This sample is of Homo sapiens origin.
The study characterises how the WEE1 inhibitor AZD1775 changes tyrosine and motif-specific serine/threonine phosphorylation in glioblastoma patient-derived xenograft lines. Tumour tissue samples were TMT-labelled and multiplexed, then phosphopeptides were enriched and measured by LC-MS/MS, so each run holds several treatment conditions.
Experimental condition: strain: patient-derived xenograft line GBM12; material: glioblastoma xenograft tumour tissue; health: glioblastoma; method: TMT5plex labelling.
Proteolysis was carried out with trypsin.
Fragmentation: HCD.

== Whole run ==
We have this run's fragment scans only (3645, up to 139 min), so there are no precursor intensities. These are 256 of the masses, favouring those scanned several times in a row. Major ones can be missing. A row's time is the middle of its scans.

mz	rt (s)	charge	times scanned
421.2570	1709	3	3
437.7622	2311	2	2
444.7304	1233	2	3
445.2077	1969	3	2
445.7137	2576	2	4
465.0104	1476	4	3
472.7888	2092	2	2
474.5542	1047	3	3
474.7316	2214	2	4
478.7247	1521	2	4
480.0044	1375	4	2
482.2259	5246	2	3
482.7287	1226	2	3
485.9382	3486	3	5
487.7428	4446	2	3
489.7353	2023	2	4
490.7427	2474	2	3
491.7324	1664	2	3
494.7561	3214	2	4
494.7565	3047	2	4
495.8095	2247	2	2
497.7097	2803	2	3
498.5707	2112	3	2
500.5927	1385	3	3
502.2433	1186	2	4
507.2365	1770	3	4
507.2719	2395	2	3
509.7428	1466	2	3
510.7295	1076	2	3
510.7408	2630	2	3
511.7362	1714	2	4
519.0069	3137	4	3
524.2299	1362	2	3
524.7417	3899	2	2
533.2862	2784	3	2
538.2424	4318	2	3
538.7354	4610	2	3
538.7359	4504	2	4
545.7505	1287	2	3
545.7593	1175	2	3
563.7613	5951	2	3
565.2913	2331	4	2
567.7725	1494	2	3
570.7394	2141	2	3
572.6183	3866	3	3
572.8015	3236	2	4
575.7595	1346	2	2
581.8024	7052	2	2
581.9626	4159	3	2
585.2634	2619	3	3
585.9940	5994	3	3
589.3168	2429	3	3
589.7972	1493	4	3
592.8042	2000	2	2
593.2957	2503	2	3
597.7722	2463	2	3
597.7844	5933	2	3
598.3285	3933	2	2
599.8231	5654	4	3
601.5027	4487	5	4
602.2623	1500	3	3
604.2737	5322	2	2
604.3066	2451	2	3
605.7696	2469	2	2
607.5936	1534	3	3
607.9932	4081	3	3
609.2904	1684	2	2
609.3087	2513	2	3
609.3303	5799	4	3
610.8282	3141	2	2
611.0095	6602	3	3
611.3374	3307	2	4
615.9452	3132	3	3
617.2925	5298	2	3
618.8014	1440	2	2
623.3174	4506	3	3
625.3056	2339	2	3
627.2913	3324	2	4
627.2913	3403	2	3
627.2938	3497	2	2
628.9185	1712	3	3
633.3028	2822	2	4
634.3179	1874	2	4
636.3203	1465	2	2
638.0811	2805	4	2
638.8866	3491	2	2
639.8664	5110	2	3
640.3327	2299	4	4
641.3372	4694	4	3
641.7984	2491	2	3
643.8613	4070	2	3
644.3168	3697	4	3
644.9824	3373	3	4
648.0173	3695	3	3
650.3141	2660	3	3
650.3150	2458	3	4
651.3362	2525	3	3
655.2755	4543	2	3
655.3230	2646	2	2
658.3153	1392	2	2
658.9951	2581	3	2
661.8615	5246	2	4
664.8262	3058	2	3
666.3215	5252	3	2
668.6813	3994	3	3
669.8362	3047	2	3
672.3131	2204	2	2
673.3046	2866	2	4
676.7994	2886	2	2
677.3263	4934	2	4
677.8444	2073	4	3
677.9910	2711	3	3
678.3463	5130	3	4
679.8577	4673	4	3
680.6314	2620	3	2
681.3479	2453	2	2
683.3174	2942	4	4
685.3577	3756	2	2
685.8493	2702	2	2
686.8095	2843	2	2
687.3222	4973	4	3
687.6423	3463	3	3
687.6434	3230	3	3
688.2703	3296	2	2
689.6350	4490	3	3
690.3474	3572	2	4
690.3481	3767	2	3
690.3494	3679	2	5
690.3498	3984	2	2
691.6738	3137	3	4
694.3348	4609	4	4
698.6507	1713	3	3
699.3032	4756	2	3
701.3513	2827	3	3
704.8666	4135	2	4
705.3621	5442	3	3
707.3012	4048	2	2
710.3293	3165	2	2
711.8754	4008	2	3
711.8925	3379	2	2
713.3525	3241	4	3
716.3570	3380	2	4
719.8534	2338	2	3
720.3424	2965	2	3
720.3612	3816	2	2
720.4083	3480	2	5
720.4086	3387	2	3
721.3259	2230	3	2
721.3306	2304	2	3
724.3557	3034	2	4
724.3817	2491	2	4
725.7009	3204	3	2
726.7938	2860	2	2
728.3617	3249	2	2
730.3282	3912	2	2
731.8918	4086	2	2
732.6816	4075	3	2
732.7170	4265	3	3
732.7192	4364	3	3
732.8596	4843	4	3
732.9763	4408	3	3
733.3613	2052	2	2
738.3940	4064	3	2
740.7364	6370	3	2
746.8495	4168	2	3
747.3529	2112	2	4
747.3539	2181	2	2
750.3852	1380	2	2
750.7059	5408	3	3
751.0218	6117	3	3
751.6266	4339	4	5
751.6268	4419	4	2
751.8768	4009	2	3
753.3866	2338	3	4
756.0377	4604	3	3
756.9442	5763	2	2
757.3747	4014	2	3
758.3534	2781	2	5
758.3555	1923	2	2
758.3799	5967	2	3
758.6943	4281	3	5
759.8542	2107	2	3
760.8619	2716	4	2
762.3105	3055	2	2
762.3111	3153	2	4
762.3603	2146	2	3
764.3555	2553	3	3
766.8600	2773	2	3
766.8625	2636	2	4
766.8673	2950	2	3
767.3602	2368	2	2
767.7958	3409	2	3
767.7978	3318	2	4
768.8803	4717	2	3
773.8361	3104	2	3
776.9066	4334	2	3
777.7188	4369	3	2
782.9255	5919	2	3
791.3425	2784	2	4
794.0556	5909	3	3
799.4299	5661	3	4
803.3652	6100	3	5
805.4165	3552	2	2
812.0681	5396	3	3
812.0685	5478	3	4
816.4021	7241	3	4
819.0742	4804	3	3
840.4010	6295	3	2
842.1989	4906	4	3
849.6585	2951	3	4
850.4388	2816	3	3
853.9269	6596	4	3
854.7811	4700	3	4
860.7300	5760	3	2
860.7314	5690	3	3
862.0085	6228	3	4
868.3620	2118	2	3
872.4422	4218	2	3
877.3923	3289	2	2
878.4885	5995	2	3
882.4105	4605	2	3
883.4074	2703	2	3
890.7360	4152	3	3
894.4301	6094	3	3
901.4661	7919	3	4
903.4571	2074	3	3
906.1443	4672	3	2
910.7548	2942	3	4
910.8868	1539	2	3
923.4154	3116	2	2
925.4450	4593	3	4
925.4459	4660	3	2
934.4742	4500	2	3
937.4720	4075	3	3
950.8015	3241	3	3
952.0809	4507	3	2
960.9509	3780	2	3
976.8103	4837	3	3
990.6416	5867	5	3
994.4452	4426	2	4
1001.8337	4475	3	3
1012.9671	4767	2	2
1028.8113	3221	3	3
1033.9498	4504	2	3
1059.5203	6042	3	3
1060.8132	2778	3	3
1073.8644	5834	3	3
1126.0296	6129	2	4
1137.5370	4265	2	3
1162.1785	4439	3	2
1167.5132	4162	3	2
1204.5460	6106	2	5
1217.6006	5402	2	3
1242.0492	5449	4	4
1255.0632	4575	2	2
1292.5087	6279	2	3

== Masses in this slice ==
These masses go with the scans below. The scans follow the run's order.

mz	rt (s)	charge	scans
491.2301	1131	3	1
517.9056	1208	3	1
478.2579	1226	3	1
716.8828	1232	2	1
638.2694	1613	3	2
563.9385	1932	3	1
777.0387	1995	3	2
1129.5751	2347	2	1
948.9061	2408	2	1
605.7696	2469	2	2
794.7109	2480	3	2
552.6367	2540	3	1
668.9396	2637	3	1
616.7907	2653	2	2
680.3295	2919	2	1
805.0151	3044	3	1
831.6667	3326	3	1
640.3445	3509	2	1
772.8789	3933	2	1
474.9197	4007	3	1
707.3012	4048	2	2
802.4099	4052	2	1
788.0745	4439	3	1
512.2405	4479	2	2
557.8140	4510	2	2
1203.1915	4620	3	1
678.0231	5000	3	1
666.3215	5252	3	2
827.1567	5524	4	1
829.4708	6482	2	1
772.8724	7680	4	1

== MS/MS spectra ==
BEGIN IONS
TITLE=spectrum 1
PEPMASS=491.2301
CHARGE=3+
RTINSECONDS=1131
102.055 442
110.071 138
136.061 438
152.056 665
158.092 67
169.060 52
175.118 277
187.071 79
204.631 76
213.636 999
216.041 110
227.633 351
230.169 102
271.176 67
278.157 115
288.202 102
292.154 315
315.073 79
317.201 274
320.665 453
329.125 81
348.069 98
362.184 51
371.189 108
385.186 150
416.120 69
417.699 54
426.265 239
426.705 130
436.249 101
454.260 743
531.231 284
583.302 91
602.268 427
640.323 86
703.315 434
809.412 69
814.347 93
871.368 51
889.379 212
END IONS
Matches:
1) (tmt)-SHEGETAY(ph)IR	very strong
Assignments: 102.055 imm(E), 110.071 imm(H), 158.092 y1-NH3, 169.060 int EG-H2O, 175.118 y1, 187.071 int EG, 216.041 imm(Y(ph)), 227.633 b2^2, 230.169 whole tag, 271.176 y2-NH3, 288.202 y2, 292.154 b3^2, 315.073 int AY(ph), 317.201 b1, 320.665 b4^2, 385.186 b5^2, 416.120 int TAY(ph), 426.265 a2, 426.705 b6-H2O^2, 436.249 b2-H2O, 454.260 b2, 531.231 y3, 583.302 b3, 602.268 y4, 640.323 b4, 703.315 y5, 814.347 y6-H2O, 871.368 y7-H2O, 889.379 y7

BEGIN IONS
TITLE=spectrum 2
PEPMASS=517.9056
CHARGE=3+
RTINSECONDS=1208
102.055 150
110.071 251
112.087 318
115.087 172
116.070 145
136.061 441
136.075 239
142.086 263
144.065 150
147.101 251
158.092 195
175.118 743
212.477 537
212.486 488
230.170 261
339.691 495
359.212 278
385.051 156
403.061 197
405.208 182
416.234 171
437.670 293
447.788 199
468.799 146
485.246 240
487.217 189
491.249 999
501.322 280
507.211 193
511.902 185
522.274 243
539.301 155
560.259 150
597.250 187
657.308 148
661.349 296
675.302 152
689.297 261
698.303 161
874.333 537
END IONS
Matches:
1) (tmt)-EYRPY(ph)ETER	very strong
Assignments: 102.055 imm(E), 112.087 imm(R-NH3), 136.075 imm(Y), 158.092 y1-NH3, 175.118 y1, 230.170 whole tag, 339.691 b3^2, 359.212 b1, 405.208 y3, 437.670 y6^2, 485.246 precursor-H3PO4^3, 507.211 y7-NH3^2, 511.902 precursor-H2O^3, 522.274 b2, 597.250 y8^2, 661.349 b3-NH3, 689.297 b8^2, 874.333 y6

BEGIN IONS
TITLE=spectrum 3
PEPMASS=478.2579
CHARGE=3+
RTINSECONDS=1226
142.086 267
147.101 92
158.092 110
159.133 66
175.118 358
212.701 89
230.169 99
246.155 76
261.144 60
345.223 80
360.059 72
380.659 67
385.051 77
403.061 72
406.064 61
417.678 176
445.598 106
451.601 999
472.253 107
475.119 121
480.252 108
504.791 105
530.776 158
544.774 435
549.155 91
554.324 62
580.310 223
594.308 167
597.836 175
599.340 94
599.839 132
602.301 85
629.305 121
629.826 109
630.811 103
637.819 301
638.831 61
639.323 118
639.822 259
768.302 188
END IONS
Matches:
1) (tmt)-K(tmt)Y(ph)EEVAR	very strong
Assignments: 158.092 y1-NH3, 175.118 y1, 230.169 whole tag, 246.155 y2, 345.223 y3, 445.598 precursor-H3PO4^3, 472.253 precursor-H2O^3, 480.252 b3^2, 544.774 b4^2, 594.308 b5^2, 629.826 b6^2

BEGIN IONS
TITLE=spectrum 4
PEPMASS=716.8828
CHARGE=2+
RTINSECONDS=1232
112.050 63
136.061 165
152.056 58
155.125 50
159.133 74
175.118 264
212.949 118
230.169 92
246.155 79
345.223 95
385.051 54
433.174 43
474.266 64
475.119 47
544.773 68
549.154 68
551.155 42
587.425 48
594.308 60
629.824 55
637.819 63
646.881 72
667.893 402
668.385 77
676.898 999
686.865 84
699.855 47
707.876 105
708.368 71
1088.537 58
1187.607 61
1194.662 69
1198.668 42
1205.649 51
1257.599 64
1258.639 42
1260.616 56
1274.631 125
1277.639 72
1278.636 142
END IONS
The same neutral mass as scan 3, in a different charge state and at about the same time. Recurring here: that scan's b4^2, b5^2, b6^2, y1, y2 and y3.
Matches:
1) (tmt)-K(tmt)Y(ph)EEVAR	very strong
Assignments: 175.118 y1, 230.169 whole tag, 246.155 y2, 345.223 y3, 474.266 y4, 544.773 b4^2, 587.425 b1, 594.308 b5^2, 629.824 b6^2, 667.893 precursor-H3PO4^2, 707.876 precursor-H2O^2, 708.368 precursor-NH3^2, 1088.537 b4, 1187.607 b5, 1258.639 b6

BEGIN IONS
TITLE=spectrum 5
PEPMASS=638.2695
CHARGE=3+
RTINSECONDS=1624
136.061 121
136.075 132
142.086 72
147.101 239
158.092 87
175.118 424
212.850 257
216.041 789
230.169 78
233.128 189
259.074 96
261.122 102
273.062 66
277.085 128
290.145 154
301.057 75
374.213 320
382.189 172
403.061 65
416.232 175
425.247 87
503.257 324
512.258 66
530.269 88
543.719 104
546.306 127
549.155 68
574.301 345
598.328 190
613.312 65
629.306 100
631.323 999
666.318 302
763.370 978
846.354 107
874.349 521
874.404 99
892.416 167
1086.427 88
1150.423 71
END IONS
Matches:
1) (tmt)-GESAGY(ph)M(ox)EPYEAQR	very strong
Assignments: 136.075 imm(Y), 158.092 y1-NH3, 175.118 y1, 216.041 imm(Y(ph)), 230.169 whole tag, 233.128 int PY-CO, 259.074 int M(ox)E-H2O, 261.122 int PY, 273.062 int GY(ph)-CO, 277.085 int M(ox)E, 301.057 int GY(ph), 374.213 y3, 382.189 y6^2, 416.232 b2, 546.306 a4, 574.301 b4, 613.312 b5-H2O, 631.323 b5, 666.318 y5, 763.370 y6, 846.354 a6, 874.349 b6, 874.404 y7-H2O, 892.416 y7, 1086.427 b8-CH4SO, 1150.423 b8

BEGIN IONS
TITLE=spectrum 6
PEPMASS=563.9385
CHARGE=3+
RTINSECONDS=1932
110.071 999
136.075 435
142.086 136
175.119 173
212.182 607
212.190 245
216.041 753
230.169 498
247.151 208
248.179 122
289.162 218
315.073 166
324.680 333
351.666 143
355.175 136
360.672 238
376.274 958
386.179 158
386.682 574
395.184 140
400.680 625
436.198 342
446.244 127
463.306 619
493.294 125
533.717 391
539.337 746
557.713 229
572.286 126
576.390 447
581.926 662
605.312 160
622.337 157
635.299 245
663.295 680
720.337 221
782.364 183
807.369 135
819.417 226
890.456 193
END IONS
Matches:
1) (tmt)-TDGC(cam)HAY(ph)LSK(tmt)	very strong
Assignments: 110.071 imm(H), 136.075 imm(Y), 216.041 imm(Y(ph)), 230.169 whole tag, 315.073 int AY(ph), 376.274 y1, 400.680 b5^2, 436.198 b6^2, 446.244 b2, 463.306 y2, 557.713 b7^2, 576.390 y3, 635.299 a4, 663.295 b4, 819.417 y4, 890.456 y5

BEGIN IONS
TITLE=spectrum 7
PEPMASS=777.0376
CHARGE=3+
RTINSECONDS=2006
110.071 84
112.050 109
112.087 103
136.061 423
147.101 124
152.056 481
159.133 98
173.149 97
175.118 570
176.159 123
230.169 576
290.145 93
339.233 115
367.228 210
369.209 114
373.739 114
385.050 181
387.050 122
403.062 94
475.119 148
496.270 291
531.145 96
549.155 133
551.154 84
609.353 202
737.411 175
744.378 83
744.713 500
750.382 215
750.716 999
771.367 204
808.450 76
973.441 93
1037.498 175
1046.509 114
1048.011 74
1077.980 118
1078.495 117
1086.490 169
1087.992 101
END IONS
Matches:
1) (tmt)-HELQANC(cam)Y(ph)EEVK(tmt)DR	very strong
Assignments: 110.071 imm(H), 112.087 imm(R-NH3), 175.118 y1, 230.169 whole tag, 290.145 y2, 339.233 a1, 367.228 b1, 369.209 b4^2, 373.739 y4^2, 496.270 b2, 609.353 b3, 737.411 b4, 744.378 precursor-H3PO4^3, 771.367 precursor-NH3^3, 808.450 b5

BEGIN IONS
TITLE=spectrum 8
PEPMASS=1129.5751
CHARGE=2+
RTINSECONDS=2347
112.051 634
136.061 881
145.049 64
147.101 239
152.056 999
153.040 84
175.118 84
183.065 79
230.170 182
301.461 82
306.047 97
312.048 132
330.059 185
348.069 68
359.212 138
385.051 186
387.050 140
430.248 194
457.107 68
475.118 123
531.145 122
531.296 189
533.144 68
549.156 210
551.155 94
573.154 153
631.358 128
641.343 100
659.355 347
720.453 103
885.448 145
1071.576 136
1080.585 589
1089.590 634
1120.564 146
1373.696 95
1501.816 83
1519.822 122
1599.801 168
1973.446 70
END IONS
Matches:
1) (tmt)-EATQPEPIY(ph)AESTK(tmt)R	strong
Assignments: 175.118 y1, 230.170 whole tag, 359.212 b1, 430.248 b2, 531.145 int Y(ph)AES, 531.296 b3, 631.358 a4, 641.343 b4-H2O, 659.355 b4, 720.453 y4, 885.448 b6, 1080.585 precursor-H3PO4^2, 1120.564 precursor-H2O^2, 1373.696 y9, 1599.801 y11

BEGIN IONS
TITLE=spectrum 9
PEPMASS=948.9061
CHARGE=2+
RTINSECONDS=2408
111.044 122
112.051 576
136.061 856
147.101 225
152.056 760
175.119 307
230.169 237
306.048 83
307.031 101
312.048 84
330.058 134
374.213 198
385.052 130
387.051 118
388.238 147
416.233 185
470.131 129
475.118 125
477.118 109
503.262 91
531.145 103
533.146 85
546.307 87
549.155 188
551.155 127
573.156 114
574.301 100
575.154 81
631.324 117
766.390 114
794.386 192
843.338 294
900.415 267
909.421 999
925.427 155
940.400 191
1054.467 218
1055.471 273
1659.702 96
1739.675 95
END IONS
Relative to scan 5, the neutral mass is about 15.99 Da lighter. Shared peaks include that scan's b2, b4, b5, y1 and y3.
Matches:
1) (tmt)-GESAGYMEPY(ph)EAQR	very strong
Assignments: 175.119 y1, 230.169 whole tag, 374.213 y3, 388.238 a2, 416.233 b2, 470.131 int EPY(ph), 503.262 b3, 546.307 a4, 574.301 b4, 631.324 b5, 766.390 a6, 794.386 b6, 843.338 y6, 925.427 b7, 1054.467 b8, 1055.471 b8+i

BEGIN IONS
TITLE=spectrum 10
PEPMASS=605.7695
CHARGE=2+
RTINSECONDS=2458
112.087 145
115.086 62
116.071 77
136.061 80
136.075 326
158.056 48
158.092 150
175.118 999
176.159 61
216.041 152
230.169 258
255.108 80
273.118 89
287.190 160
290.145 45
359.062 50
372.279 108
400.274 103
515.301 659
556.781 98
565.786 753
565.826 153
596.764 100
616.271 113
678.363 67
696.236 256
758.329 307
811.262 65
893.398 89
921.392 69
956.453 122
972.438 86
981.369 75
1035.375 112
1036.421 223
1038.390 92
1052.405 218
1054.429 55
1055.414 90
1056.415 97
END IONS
Matches:
1) (tmt)-GIDYY(ph)DR	moderate
2) (tmt)-GIDY(ph)YDR	very weak
Localization is not certain.
Assignments (first sequence): 112.087 imm(R-NH3), 136.075 imm(Y), 158.092 y1-NH3, 175.118 y1, 216.041 imm(Y(ph)), 230.169 whole tag, 273.118 y2-NH3, 287.190 b1, 290.145 y2, 359.062 int Y(ph)D, 372.279 a2, 400.274 b2, 515.301 b3, 556.781 precursor-H3PO4^2, 596.764 precursor-H2O^2, 678.363 b4, 696.236 y4, 811.262 y5, 893.398 a5, 921.392 b5, 1036.421 b6

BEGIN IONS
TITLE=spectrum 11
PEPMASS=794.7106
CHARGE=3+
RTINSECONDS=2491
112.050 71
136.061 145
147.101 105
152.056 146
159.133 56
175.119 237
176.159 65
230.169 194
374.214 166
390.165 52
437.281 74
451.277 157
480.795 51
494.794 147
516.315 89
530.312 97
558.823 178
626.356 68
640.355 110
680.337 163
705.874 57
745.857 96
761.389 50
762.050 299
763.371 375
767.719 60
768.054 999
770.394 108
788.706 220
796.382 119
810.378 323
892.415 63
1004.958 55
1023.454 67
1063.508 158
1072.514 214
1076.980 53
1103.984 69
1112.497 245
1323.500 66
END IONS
Compared with scan 5, the neutral mass is about 469.32 Da heavier. Recurring here: that scan's y1, y3, y6 and y7.
Matches:
1) (tmt)-AGK(tmt)GESAGY(ph)MEPYEAQR	very strong
Assignments: 175.119 y1, 230.169 whole tag, 374.214 y3, 390.165 int EPY, 451.277 b5^2, 494.794 b6^2, 530.312 b7^2, 558.823 b8^2, 680.337 b9^2, 745.857 b10^2, 762.050 precursor-H3PO4^3, 763.371 y6, 788.706 precursor-H2O^3, 810.378 b11^2, 892.415 y7, 1004.958 b14^2, 1023.454 y8, 1323.500 y10

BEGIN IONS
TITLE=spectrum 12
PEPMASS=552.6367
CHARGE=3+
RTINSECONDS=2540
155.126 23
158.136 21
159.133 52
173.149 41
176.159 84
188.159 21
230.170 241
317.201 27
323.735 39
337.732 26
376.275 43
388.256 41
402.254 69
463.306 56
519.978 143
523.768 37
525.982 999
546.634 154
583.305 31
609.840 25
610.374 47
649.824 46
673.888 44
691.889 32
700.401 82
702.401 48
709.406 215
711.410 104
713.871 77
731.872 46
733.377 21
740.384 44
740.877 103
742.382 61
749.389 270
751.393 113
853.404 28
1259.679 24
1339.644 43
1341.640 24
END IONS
Matches:
1) (tmt)-SK(tmt)EY(ph)FSK(tmt)	very strong
Assignments: 230.170 whole tag, 317.201 b1, 337.732 b2^2, 376.275 y1, 402.254 b3^2, 463.306 y2, 519.978 precursor-H3PO4^3, 523.768 b4^2, 546.634 precursor-H2O^3, 610.374 y3, 853.404 y4

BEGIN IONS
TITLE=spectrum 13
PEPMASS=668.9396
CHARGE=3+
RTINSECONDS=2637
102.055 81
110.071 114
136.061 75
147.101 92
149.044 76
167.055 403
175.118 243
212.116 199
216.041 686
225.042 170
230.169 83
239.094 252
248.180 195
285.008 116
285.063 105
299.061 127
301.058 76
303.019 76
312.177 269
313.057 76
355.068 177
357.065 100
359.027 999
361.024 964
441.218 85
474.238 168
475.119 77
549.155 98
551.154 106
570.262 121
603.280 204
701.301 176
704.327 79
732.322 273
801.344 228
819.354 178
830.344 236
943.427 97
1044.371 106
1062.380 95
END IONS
Matches:
1) (tmt)-EDEESY(ph)IEMEEHR	very strong
Assignments: 102.055 imm(E), 110.071 imm(H), 175.118 y1, 216.041 imm(Y(ph)), 230.169 whole tag, 312.177 y2, 441.218 y3, 474.238 b2, 570.262 y4, 603.280 b3, 701.301 y5, 704.327 a4, 732.322 b4, 801.344 b5-H2O, 819.354 b5, 830.344 y6, 943.427 y7, 1044.371 b6-H2O, 1062.380 b6

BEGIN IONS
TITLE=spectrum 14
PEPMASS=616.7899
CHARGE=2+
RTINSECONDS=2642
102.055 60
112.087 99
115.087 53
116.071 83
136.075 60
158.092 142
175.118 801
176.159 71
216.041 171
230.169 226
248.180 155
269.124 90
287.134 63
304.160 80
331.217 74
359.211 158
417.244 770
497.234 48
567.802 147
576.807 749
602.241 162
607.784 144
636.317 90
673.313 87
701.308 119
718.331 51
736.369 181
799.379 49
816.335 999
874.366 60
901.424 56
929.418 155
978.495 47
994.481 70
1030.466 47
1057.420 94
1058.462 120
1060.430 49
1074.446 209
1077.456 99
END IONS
Matches:
1) (tmt)-EY(ph)VDLER	very strong
Assignments: 102.055 imm(E), 112.087 imm(R-NH3), 136.075 imm(Y), 158.092 y1-NH3, 175.118 y1, 216.041 imm(Y(ph)), 230.169 whole tag, 287.134 y2-NH3, 304.160 y2, 331.217 a1, 359.211 b1, 417.244 y3, 567.802 precursor-H3PO4^2, 602.241 b2, 607.784 precursor-H2O^2, 673.313 a3, 701.308 b3, 816.335 b4, 874.366 y6, 901.424 a5, 929.418 b5, 1030.466 a6, 1058.462 b6

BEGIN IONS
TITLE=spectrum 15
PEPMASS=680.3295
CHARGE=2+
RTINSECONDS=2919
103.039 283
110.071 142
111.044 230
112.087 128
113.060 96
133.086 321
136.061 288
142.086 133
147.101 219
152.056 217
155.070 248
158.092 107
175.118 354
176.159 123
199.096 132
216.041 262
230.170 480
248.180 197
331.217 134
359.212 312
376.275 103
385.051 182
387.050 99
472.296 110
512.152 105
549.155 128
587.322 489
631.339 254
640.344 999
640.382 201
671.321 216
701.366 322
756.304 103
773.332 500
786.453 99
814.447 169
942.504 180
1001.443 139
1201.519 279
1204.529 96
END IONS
Matches:
1) (tmt)-ELDNLQY(ph)R	very strong
Assignments: 112.087 imm(R-NH3), 158.092 y1-NH3, 175.118 y1, 216.041 imm(Y(ph)), 230.170 whole tag, 331.217 a1, 359.212 b1, 472.296 b2, 587.322 b3, 631.339 precursor-H3PO4^2, 671.321 precursor-H2O^2, 701.366 b4, 756.304 y5-NH3, 773.332 y5, 786.453 a5, 814.447 b5, 942.504 b6, 1001.443 y7

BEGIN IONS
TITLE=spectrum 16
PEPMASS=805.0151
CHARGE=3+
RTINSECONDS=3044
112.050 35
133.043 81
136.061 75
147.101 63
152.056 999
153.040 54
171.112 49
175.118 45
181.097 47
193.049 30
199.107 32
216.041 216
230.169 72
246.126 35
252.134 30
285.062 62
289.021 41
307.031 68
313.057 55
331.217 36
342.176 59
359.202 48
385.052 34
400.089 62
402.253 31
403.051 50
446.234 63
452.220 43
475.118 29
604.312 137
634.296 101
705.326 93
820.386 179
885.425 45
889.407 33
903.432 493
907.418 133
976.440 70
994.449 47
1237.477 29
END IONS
Matches:
1) (tmt)-TASDTDSSY(ph)C(cam)IPTAGMSPSR	very strong
Assignments: 133.043 imm(C(cam)), 171.112 int PT-CO, 175.118 y1, 181.097 int PT-H2O, 199.107 int PT, 216.041 imm(Y(ph)), 230.169 whole tag, 331.217 b1, 342.176 y3-NH3, 359.202 y3, 402.253 b2, 446.234 y4, 452.220 y9^2, 604.312 b4, 634.296 y6, 705.326 y7, 820.386 b6, 885.425 y9-H2O, 889.407 b7-H2O, 903.432 y9, 907.418 b7, 976.440 b8-H2O, 994.449 b8, 1237.477 b9

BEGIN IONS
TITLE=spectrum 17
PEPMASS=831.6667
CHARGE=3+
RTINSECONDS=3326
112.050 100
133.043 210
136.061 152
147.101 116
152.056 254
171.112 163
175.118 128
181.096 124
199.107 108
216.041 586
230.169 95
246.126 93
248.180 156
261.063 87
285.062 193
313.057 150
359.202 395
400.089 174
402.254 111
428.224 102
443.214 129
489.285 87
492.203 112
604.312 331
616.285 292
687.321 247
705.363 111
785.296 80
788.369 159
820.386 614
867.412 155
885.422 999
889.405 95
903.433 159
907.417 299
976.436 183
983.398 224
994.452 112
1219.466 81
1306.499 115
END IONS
Relative to scan 16, this peptide measures about 79.95 Da heavier. Shared peaks include scan 16's b2, b4, b6, b7, b8, y1 and y3. Moved by the same mass, divided by the ion's charge: that scan's y7 to 785.296, y9 to 983.398, y9^2 to 492.203.
Matches:
1) (tmt)-TASDTDSSY(ph)C(cam)IPTAGMS(ph)PSR	very strong
Assignments: 133.043 imm(C(cam)), 171.112 int PT-CO, 175.118 y1, 181.096 int PT-H2O, 199.107 int PT, 216.041 imm(Y(ph)), 230.169 whole tag, 359.202 y3, 402.254 b2, 428.224 y4-H3PO4, 443.214 y9-H3PO4^2, 489.285 b3, 492.203 y9^2, 604.312 b4, 616.285 y6-H3PO4, 687.321 y7-H3PO4, 705.363 b5, 785.296 y7, 788.369 y8-H3PO4, 820.386 b6, 885.422 y9-H3PO4, 889.405 b7-H2O, 907.417 b7, 976.436 b8-H2O, 983.398 y9, 994.452 b8, 1219.466 b9-H2O

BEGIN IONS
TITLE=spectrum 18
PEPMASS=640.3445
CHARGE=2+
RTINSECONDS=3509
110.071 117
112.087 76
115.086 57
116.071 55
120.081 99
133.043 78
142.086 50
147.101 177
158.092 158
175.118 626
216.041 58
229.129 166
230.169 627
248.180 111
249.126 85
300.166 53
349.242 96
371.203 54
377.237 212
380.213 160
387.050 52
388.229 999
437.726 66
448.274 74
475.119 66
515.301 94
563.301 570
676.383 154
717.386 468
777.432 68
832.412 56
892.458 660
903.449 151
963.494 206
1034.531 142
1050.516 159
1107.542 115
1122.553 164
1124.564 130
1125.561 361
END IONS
Matches:
1) (tmt)-FADLTDAAAR	very strong
Assignments: 112.087 imm(R-NH3), 120.081 imm(F), 158.092 y1-NH3, 175.118 y1, 229.129 y2-NH3, 230.169 whole tag, 300.166 y3-NH3, 349.242 a1, 371.203 y4-NH3, 377.237 b1, 388.229 y4, 448.274 b2, 563.301 b3, 676.383 b4, 717.386 y7, 777.432 b5, 832.412 y8, 892.458 b6, 903.449 y9, 963.494 b7, 1034.531 b8

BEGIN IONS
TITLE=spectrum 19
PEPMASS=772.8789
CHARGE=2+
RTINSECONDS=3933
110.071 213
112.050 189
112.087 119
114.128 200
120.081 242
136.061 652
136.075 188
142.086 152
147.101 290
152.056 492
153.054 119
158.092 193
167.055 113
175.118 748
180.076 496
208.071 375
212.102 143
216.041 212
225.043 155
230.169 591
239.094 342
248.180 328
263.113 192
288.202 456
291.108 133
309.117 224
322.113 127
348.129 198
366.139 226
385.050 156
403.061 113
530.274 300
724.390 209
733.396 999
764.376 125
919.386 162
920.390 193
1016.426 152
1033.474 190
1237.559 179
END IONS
Matches:
1) (tmt)-GQDIEY(ph)IEIR	strong
Assignments: 112.087 imm(R-NH3), 136.075 imm(Y), 158.092 y1-NH3, 175.118 y1, 216.041 imm(Y(ph)), 230.169 whole tag, 288.202 y2, 530.274 b3, 764.376 precursor-NH3^2

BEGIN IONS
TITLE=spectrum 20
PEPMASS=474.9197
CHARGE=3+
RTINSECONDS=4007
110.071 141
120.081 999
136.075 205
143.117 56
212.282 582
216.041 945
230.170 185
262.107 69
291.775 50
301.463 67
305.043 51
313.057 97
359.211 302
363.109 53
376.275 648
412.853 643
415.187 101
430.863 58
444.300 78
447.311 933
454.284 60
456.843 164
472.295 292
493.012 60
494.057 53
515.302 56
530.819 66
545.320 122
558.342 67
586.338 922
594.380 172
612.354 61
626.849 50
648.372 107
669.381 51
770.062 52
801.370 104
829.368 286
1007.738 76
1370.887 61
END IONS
Matches:
1) (tmt)-ELNY(ph)FAK(tmt)	very strong
Assignments: 120.081 imm(F), 136.075 imm(Y), 216.041 imm(Y(ph)), 230.170 whole tag, 359.211 b1, 376.275 y1, 444.300 a2, 447.311 y2, 454.284 b2-H2O, 472.295 b2, 558.342 a3, 586.338 b3, 594.380 y3, 801.370 a4, 829.368 b4

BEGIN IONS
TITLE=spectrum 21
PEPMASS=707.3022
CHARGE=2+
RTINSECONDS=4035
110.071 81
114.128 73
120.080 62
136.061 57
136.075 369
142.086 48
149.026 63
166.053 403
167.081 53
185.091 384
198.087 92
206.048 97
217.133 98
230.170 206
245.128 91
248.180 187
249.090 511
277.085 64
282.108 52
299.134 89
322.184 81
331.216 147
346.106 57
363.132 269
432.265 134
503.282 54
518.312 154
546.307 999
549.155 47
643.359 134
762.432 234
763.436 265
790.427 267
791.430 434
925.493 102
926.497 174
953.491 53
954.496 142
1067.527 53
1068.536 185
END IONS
Matches:
1) (tmt)-TTNPFYNT(ph)M(ox)	very strong
Assignments: 120.080 imm(F), 136.075 imm(Y), 166.053 y1, 217.133 int PF-CO, 230.170 whole tag, 245.128 int PF, 249.090 y2-H3PO4, 331.216 b1, 363.132 y3-H3PO4, 432.265 b2, 518.312 a3, 546.307 b3, 643.359 b4, 762.432 a5, 790.427 b5, 925.493 a6, 953.491 b6, 1067.527 b7

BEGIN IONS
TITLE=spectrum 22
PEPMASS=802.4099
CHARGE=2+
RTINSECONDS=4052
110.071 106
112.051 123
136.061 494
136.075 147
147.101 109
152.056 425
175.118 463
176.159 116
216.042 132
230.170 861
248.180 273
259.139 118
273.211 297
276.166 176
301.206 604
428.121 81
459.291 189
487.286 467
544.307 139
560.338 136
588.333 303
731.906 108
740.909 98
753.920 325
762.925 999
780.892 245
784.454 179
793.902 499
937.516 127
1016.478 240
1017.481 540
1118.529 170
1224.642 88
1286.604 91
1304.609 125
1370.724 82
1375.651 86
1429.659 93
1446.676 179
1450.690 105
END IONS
Matches:
1) (tmt)-AWTPVTY(ph)TVTR	strong
Assignments: 136.075 imm(Y), 175.118 y1, 216.042 imm(Y(ph)), 230.170 whole tag, 259.139 y2-NH3, 273.211 a1, 276.166 y2, 301.206 b1, 459.291 a2, 487.286 b2, 560.338 a3, 588.333 b3, 784.454 b5, 1016.478 y8

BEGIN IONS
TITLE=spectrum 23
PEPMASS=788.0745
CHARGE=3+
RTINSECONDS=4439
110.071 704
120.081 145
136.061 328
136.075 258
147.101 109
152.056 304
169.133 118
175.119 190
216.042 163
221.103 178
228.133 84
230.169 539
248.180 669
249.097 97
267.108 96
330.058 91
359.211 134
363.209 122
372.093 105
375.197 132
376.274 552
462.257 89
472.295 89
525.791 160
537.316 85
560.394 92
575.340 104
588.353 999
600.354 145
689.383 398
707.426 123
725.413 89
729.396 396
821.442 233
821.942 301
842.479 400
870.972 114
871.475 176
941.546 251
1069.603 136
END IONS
Matches:
1) (tmt)-ELQELVQY(ph)PVEHPDK(tmt)	very strong
Assignments: 110.071 imm(H), 136.075 imm(Y), 216.042 imm(Y(ph)), 228.133 int VQ, 230.169 whole tag, 249.097 int EH-H2O, 267.108 int EH, 359.211 b1, 363.209 y4^2, 372.093 int QY(ph), 376.274 y1, 472.295 b2, 525.791 y7^2, 588.353 y3, 600.354 b3, 725.413 y4, 729.396 b4, 842.479 b5, 941.546 b6, 1069.603 b7

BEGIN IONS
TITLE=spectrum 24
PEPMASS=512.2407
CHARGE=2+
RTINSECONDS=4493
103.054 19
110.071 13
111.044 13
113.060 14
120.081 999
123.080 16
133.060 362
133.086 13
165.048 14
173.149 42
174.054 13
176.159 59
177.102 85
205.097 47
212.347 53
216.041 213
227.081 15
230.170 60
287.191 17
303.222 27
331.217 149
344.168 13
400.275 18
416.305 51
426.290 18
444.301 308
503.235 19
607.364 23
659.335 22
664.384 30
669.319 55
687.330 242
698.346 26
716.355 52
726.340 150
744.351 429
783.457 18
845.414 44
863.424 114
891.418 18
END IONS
Matches:
1) (tmt)-TLY(ph)GFGG	very strong
Assignments: 120.081 imm(F), 133.060 y2, 177.102 int GF-CO, 205.097 int GF, 216.041 imm(Y(ph)), 230.170 whole tag, 303.222 a1, 331.217 b1, 416.305 a2, 426.290 b2-H2O, 444.301 b2, 503.235 precursor-H2O^2, 659.335 a3, 669.319 b3-H2O, 687.330 b3, 716.355 a4, 726.340 b4-H2O, 744.351 b4, 863.424 a5, 891.418 b5

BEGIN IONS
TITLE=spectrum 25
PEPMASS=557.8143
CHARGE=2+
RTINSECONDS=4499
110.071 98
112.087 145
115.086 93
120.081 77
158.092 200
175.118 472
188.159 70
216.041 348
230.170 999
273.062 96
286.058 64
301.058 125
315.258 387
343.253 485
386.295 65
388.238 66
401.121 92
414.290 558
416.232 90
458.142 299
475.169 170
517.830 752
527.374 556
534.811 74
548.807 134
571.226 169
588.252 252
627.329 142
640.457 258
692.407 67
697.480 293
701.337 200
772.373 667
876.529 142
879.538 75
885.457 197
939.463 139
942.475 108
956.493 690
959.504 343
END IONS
Matches:
1) (tmt)-IAILGY(ph)R	very strong
Assignments: 112.087 imm(R-NH3), 158.092 y1-NH3, 175.118 y1, 216.041 imm(Y(ph)), 230.170 whole tag, 273.062 int GY(ph)-CO, 301.058 int GY(ph), 315.258 a1, 343.253 b1, 386.295 a2, 401.121 y2-NH3, 414.290 b2, 458.142 y3-NH3, 475.169 y3, 527.374 b3, 548.807 precursor-H2O^2, 571.226 y4-NH3, 588.252 y4, 640.457 b4, 697.480 b5, 701.337 y5, 772.373 y6

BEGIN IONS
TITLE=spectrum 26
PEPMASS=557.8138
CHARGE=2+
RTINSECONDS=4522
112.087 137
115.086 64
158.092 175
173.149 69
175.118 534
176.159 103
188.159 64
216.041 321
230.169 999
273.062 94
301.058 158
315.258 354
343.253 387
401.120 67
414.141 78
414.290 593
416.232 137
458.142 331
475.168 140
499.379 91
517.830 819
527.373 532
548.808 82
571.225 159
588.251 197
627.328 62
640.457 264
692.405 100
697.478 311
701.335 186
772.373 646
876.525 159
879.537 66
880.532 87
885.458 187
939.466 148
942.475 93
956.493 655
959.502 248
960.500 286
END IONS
The same precursor as scan 25 and at about the same time. Recurring here: scan 25's b3, b4, b5, y1, y3, y4, y5 and y6.
Matches:
1) (tmt)-IAILGY(ph)R	very strong
Assignments: 112.087 imm(R-NH3), 158.092 y1-NH3, 175.118 y1, 216.041 imm(Y(ph)), 230.169 whole tag, 273.062 int GY(ph)-CO, 301.058 int GY(ph), 315.258 a1, 343.253 b1, 401.120 y2-NH3, 414.141 int LGY(ph), 414.290 b2, 458.142 y3-NH3, 475.168 y3, 499.379 a3, 527.373 b3, 548.808 precursor-H2O^2, 571.225 y4-NH3, 588.251 y4, 640.457 b4, 697.478 b5, 701.335 y5, 772.373 y6

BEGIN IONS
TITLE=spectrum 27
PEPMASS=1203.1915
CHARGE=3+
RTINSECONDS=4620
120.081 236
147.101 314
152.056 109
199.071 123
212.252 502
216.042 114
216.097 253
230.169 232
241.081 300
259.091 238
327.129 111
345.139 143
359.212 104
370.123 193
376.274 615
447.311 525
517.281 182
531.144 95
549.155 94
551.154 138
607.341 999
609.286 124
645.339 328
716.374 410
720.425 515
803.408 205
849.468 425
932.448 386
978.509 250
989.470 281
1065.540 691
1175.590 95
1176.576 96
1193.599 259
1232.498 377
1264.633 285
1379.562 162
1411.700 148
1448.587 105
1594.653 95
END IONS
Matches:
1) (tmt)-EGTQASEGY(ph)FSQSQEEEFAQSEELC(cam)AK(tmt)	very strong
Assignments: 120.081 imm(F), 216.042 imm(Y(ph)), 216.097 int SQ, 230.169 whole tag, 241.081 int EE-H2O, 259.091 int EE, 327.129 int SQE-H2O, 345.139 int SQE, 359.212 b1, 376.274 y1, 447.311 y2, 517.281 b3, 607.341 y3, 645.339 b4, 716.374 b5, 720.425 y4, 803.408 b6, 849.468 y5, 932.448 b7, 978.509 y6, 989.470 b8, 1065.540 y7, 1175.590 y8-H2O, 1176.576 y8-NH3, 1193.599 y8, 1232.498 b9, 1264.633 y9, 1379.562 b10, 1411.700 y10, 1448.587 b11-H2O, 1594.653 b12

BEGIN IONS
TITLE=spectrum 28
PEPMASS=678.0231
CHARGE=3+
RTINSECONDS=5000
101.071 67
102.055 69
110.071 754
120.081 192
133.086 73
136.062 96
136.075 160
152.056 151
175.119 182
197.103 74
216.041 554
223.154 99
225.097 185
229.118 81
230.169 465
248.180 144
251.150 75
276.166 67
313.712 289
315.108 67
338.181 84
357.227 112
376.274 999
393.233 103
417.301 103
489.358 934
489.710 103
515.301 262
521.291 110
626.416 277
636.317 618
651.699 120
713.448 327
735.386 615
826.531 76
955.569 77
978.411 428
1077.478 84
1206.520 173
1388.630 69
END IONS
Matches:
1) (tmt)-YQDVY(ph)VELSHIK(tmt)	very strong
Assignments: 101.071 imm(Q), 102.055 imm(E), 110.071 imm(H), 136.075 imm(Y), 197.103 int SH-CO, 216.041 imm(Y(ph)), 223.154 int HI-CO, 225.097 int SH, 229.118 int VE, 230.169 whole tag, 251.150 int HI, 313.712 y3^2, 338.181 int LSH, 357.227 y4^2, 376.274 y1, 393.233 b1, 489.358 y2, 521.291 b2, 626.416 y3, 636.317 b3, 713.448 y4, 735.386 b4, 826.531 y5, 955.569 y6, 978.411 b5, 1077.478 b6, 1206.520 b7, 1388.630 b9-H2O

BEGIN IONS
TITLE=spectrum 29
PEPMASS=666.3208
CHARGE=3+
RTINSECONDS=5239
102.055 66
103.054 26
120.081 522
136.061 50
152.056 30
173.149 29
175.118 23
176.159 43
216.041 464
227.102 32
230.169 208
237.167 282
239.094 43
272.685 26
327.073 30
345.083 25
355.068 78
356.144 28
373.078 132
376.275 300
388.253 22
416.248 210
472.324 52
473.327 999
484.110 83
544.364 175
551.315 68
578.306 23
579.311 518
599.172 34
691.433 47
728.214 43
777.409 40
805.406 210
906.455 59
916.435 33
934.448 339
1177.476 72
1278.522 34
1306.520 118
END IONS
Matches:
1) (tmt)-WYPEEY(ph)EFAPK(tmt)	very strong
Assignments: 102.055 imm(E), 120.081 imm(F), 216.041 imm(Y(ph)), 227.102 int PE, 230.169 whole tag, 237.167 y2^2, 272.685 y3^2, 345.083 int EY(ph)-CO, 355.068 int EY(ph)-H2O, 356.144 int PEE, 373.078 int EY(ph), 376.275 y1, 388.253 a1, 416.248 b1, 473.327 y2, 544.364 y3, 551.315 a2, 579.311 b2, 599.172 int PEEY(ph), 691.433 y4, 728.214 int PEEY(ph)E, 777.409 a4, 805.406 b4, 906.455 a5, 916.435 b5-H2O, 934.448 b5, 1177.476 b6, 1278.522 a7, 1306.520 b7

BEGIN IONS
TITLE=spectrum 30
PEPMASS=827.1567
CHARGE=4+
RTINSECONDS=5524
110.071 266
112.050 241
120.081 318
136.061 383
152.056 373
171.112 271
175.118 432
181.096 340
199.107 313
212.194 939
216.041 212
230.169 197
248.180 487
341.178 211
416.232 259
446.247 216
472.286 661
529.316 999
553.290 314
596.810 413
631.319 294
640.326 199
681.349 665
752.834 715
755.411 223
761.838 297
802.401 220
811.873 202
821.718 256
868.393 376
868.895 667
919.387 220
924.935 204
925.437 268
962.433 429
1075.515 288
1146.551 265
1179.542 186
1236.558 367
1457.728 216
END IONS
Matches:
1) (tmt)-ADHQPLTEASY(ph)VNLPTIALC(cam)NTDSPLR	very strong
Assignments: 110.071 imm(H), 171.112 int PT-CO, 175.118 y1, 181.096 int PT-H2O, 199.107 int PT, 216.041 imm(Y(ph)), 230.169 whole tag, 341.178 b4^2, 416.232 b2, 446.247 b6^2, 472.286 y4, 553.290 b3, 596.810 b9^2, 631.319 b10-H2O^2, 640.326 b10^2, 681.349 b4, 752.834 b11-H2O^2, 761.838 b11^2, 802.401 y7, 868.393 b13^2, 868.895 b13^2+i, 924.935 b14^2, 925.437 b14^2+i, 962.433 y8, 1075.515 y9, 1146.551 y10, 1457.728 y13

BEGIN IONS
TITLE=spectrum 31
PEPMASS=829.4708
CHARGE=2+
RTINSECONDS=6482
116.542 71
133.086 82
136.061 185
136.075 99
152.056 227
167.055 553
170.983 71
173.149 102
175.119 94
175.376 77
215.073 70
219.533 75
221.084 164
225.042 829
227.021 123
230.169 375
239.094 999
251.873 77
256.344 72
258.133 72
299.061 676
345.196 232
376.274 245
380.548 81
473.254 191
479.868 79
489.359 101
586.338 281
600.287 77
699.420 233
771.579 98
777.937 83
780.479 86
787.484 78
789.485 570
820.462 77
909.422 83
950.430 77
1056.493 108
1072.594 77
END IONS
Matches:
1) (tmt)-DQLIY(ph)NLLK(tmt)	very strong
Assignments: 136.075 imm(Y), 230.169 whole tag, 345.196 b1, 376.274 y1, 473.254 b2, 489.359 y2, 586.338 b3, 699.420 b4, 780.479 precursor-H3PO4^2, 820.462 precursor-H2O^2, 1056.493 b6, 1072.594 y6

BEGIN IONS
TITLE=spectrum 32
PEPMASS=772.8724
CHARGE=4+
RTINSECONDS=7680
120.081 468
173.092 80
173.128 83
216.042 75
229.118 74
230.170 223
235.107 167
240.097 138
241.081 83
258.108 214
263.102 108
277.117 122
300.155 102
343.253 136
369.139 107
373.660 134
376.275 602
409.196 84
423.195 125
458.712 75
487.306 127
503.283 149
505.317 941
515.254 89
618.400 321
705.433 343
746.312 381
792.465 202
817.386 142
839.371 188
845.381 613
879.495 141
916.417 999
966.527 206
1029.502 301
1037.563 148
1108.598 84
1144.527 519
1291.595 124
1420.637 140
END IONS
Matches:
1) (tmt)-LC(cam)Y(ph)VALDFEQEMATAASSSSLEK(tmt)	very strong
Assignments: 120.081 imm(F), 173.092 int AT, 216.042 imm(Y(ph)), 229.118 int LD, 230.170 whole tag, 235.107 int DF-CO, 240.097 int EQ-H2O, 258.108 int EQ, 263.102 int DF, 277.117 int FE, 300.155 int ALD, 343.253 b1, 376.275 y1, 487.306 y2-H2O, 503.283 b2, 505.317 y2, 618.400 y3, 705.433 y4, 746.312 b3, 792.465 y5, 817.386 a4, 845.381 b4, 879.495 y6, 916.417 b5, 966.527 y7, 1029.502 b6, 1037.563 y8, 1108.598 y9, 1144.527 b7, 1291.595 b8, 1420.637 b9

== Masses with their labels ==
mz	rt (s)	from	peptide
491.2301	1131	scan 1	(tmt)-SHEGETAY(ph)IR
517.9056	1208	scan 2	(tmt)-EYRPY(ph)ETER
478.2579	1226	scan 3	(tmt)-K(tmt)Y(ph)EEVAR
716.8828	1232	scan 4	(tmt)-K(tmt)Y(ph)EEVAR
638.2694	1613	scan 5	(tmt)-GESAGY(ph)M(ox)EPYEAQR
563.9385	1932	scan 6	(tmt)-TDGC(cam)HAY(ph)LSK(tmt)
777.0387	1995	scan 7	(tmt)-HELQANC(cam)Y(ph)EEVK(tmt)DR
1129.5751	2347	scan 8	(tmt)-EATQPEPIY(ph)AESTK(tmt)R
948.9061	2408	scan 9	(tmt)-GESAGYMEPY(ph)EAQR
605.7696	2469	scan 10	(tmt)-GIDYY(ph)DR (site uncertain)
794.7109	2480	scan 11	(tmt)-AGK(tmt)GESAGY(ph)MEPYEAQR
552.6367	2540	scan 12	(tmt)-SK(tmt)EY(ph)FSK(tmt)
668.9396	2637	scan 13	(tmt)-EDEESY(ph)IEMEEHR
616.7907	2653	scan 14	(tmt)-EY(ph)VDLER
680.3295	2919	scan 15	(tmt)-ELDNLQY(ph)R
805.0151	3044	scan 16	(tmt)-TASDTDSSY(ph)C(cam)IPTAGMSPSR
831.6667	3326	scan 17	(tmt)-TASDTDSSY(ph)C(cam)IPTAGMS(ph)PSR
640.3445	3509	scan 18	(tmt)-FADLTDAAAR
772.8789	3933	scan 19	(tmt)-GQDIEY(ph)IEIR
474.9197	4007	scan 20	(tmt)-ELNY(ph)FAK(tmt)
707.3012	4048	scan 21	(tmt)-TTNPFYNT(ph)M(ox)
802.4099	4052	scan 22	(tmt)-AWTPVTY(ph)TVTR
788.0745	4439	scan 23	(tmt)-ELQELVQY(ph)PVEHPDK(tmt)
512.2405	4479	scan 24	(tmt)-TLY(ph)GFGG
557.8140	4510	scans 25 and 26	(tmt)-IAILGY(ph)R
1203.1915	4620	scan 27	(tmt)-EGTQASEGY(ph)FSQSQEEEFAQSEELC(cam)AK(tmt)
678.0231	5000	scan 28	(tmt)-YQDVY(ph)VELSHIK(tmt)
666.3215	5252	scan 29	(tmt)-WYPEEY(ph)EFAPK(tmt)
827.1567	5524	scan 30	(tmt)-ADHQPLTEASY(ph)VNLPTIALC(cam)NTDSPLR
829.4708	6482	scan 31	(tmt)-DQLIY(ph)NLLK(tmt)
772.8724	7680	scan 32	(tmt)-LC(cam)Y(ph)VALDFEQEMATAASSSSLEK(tmt)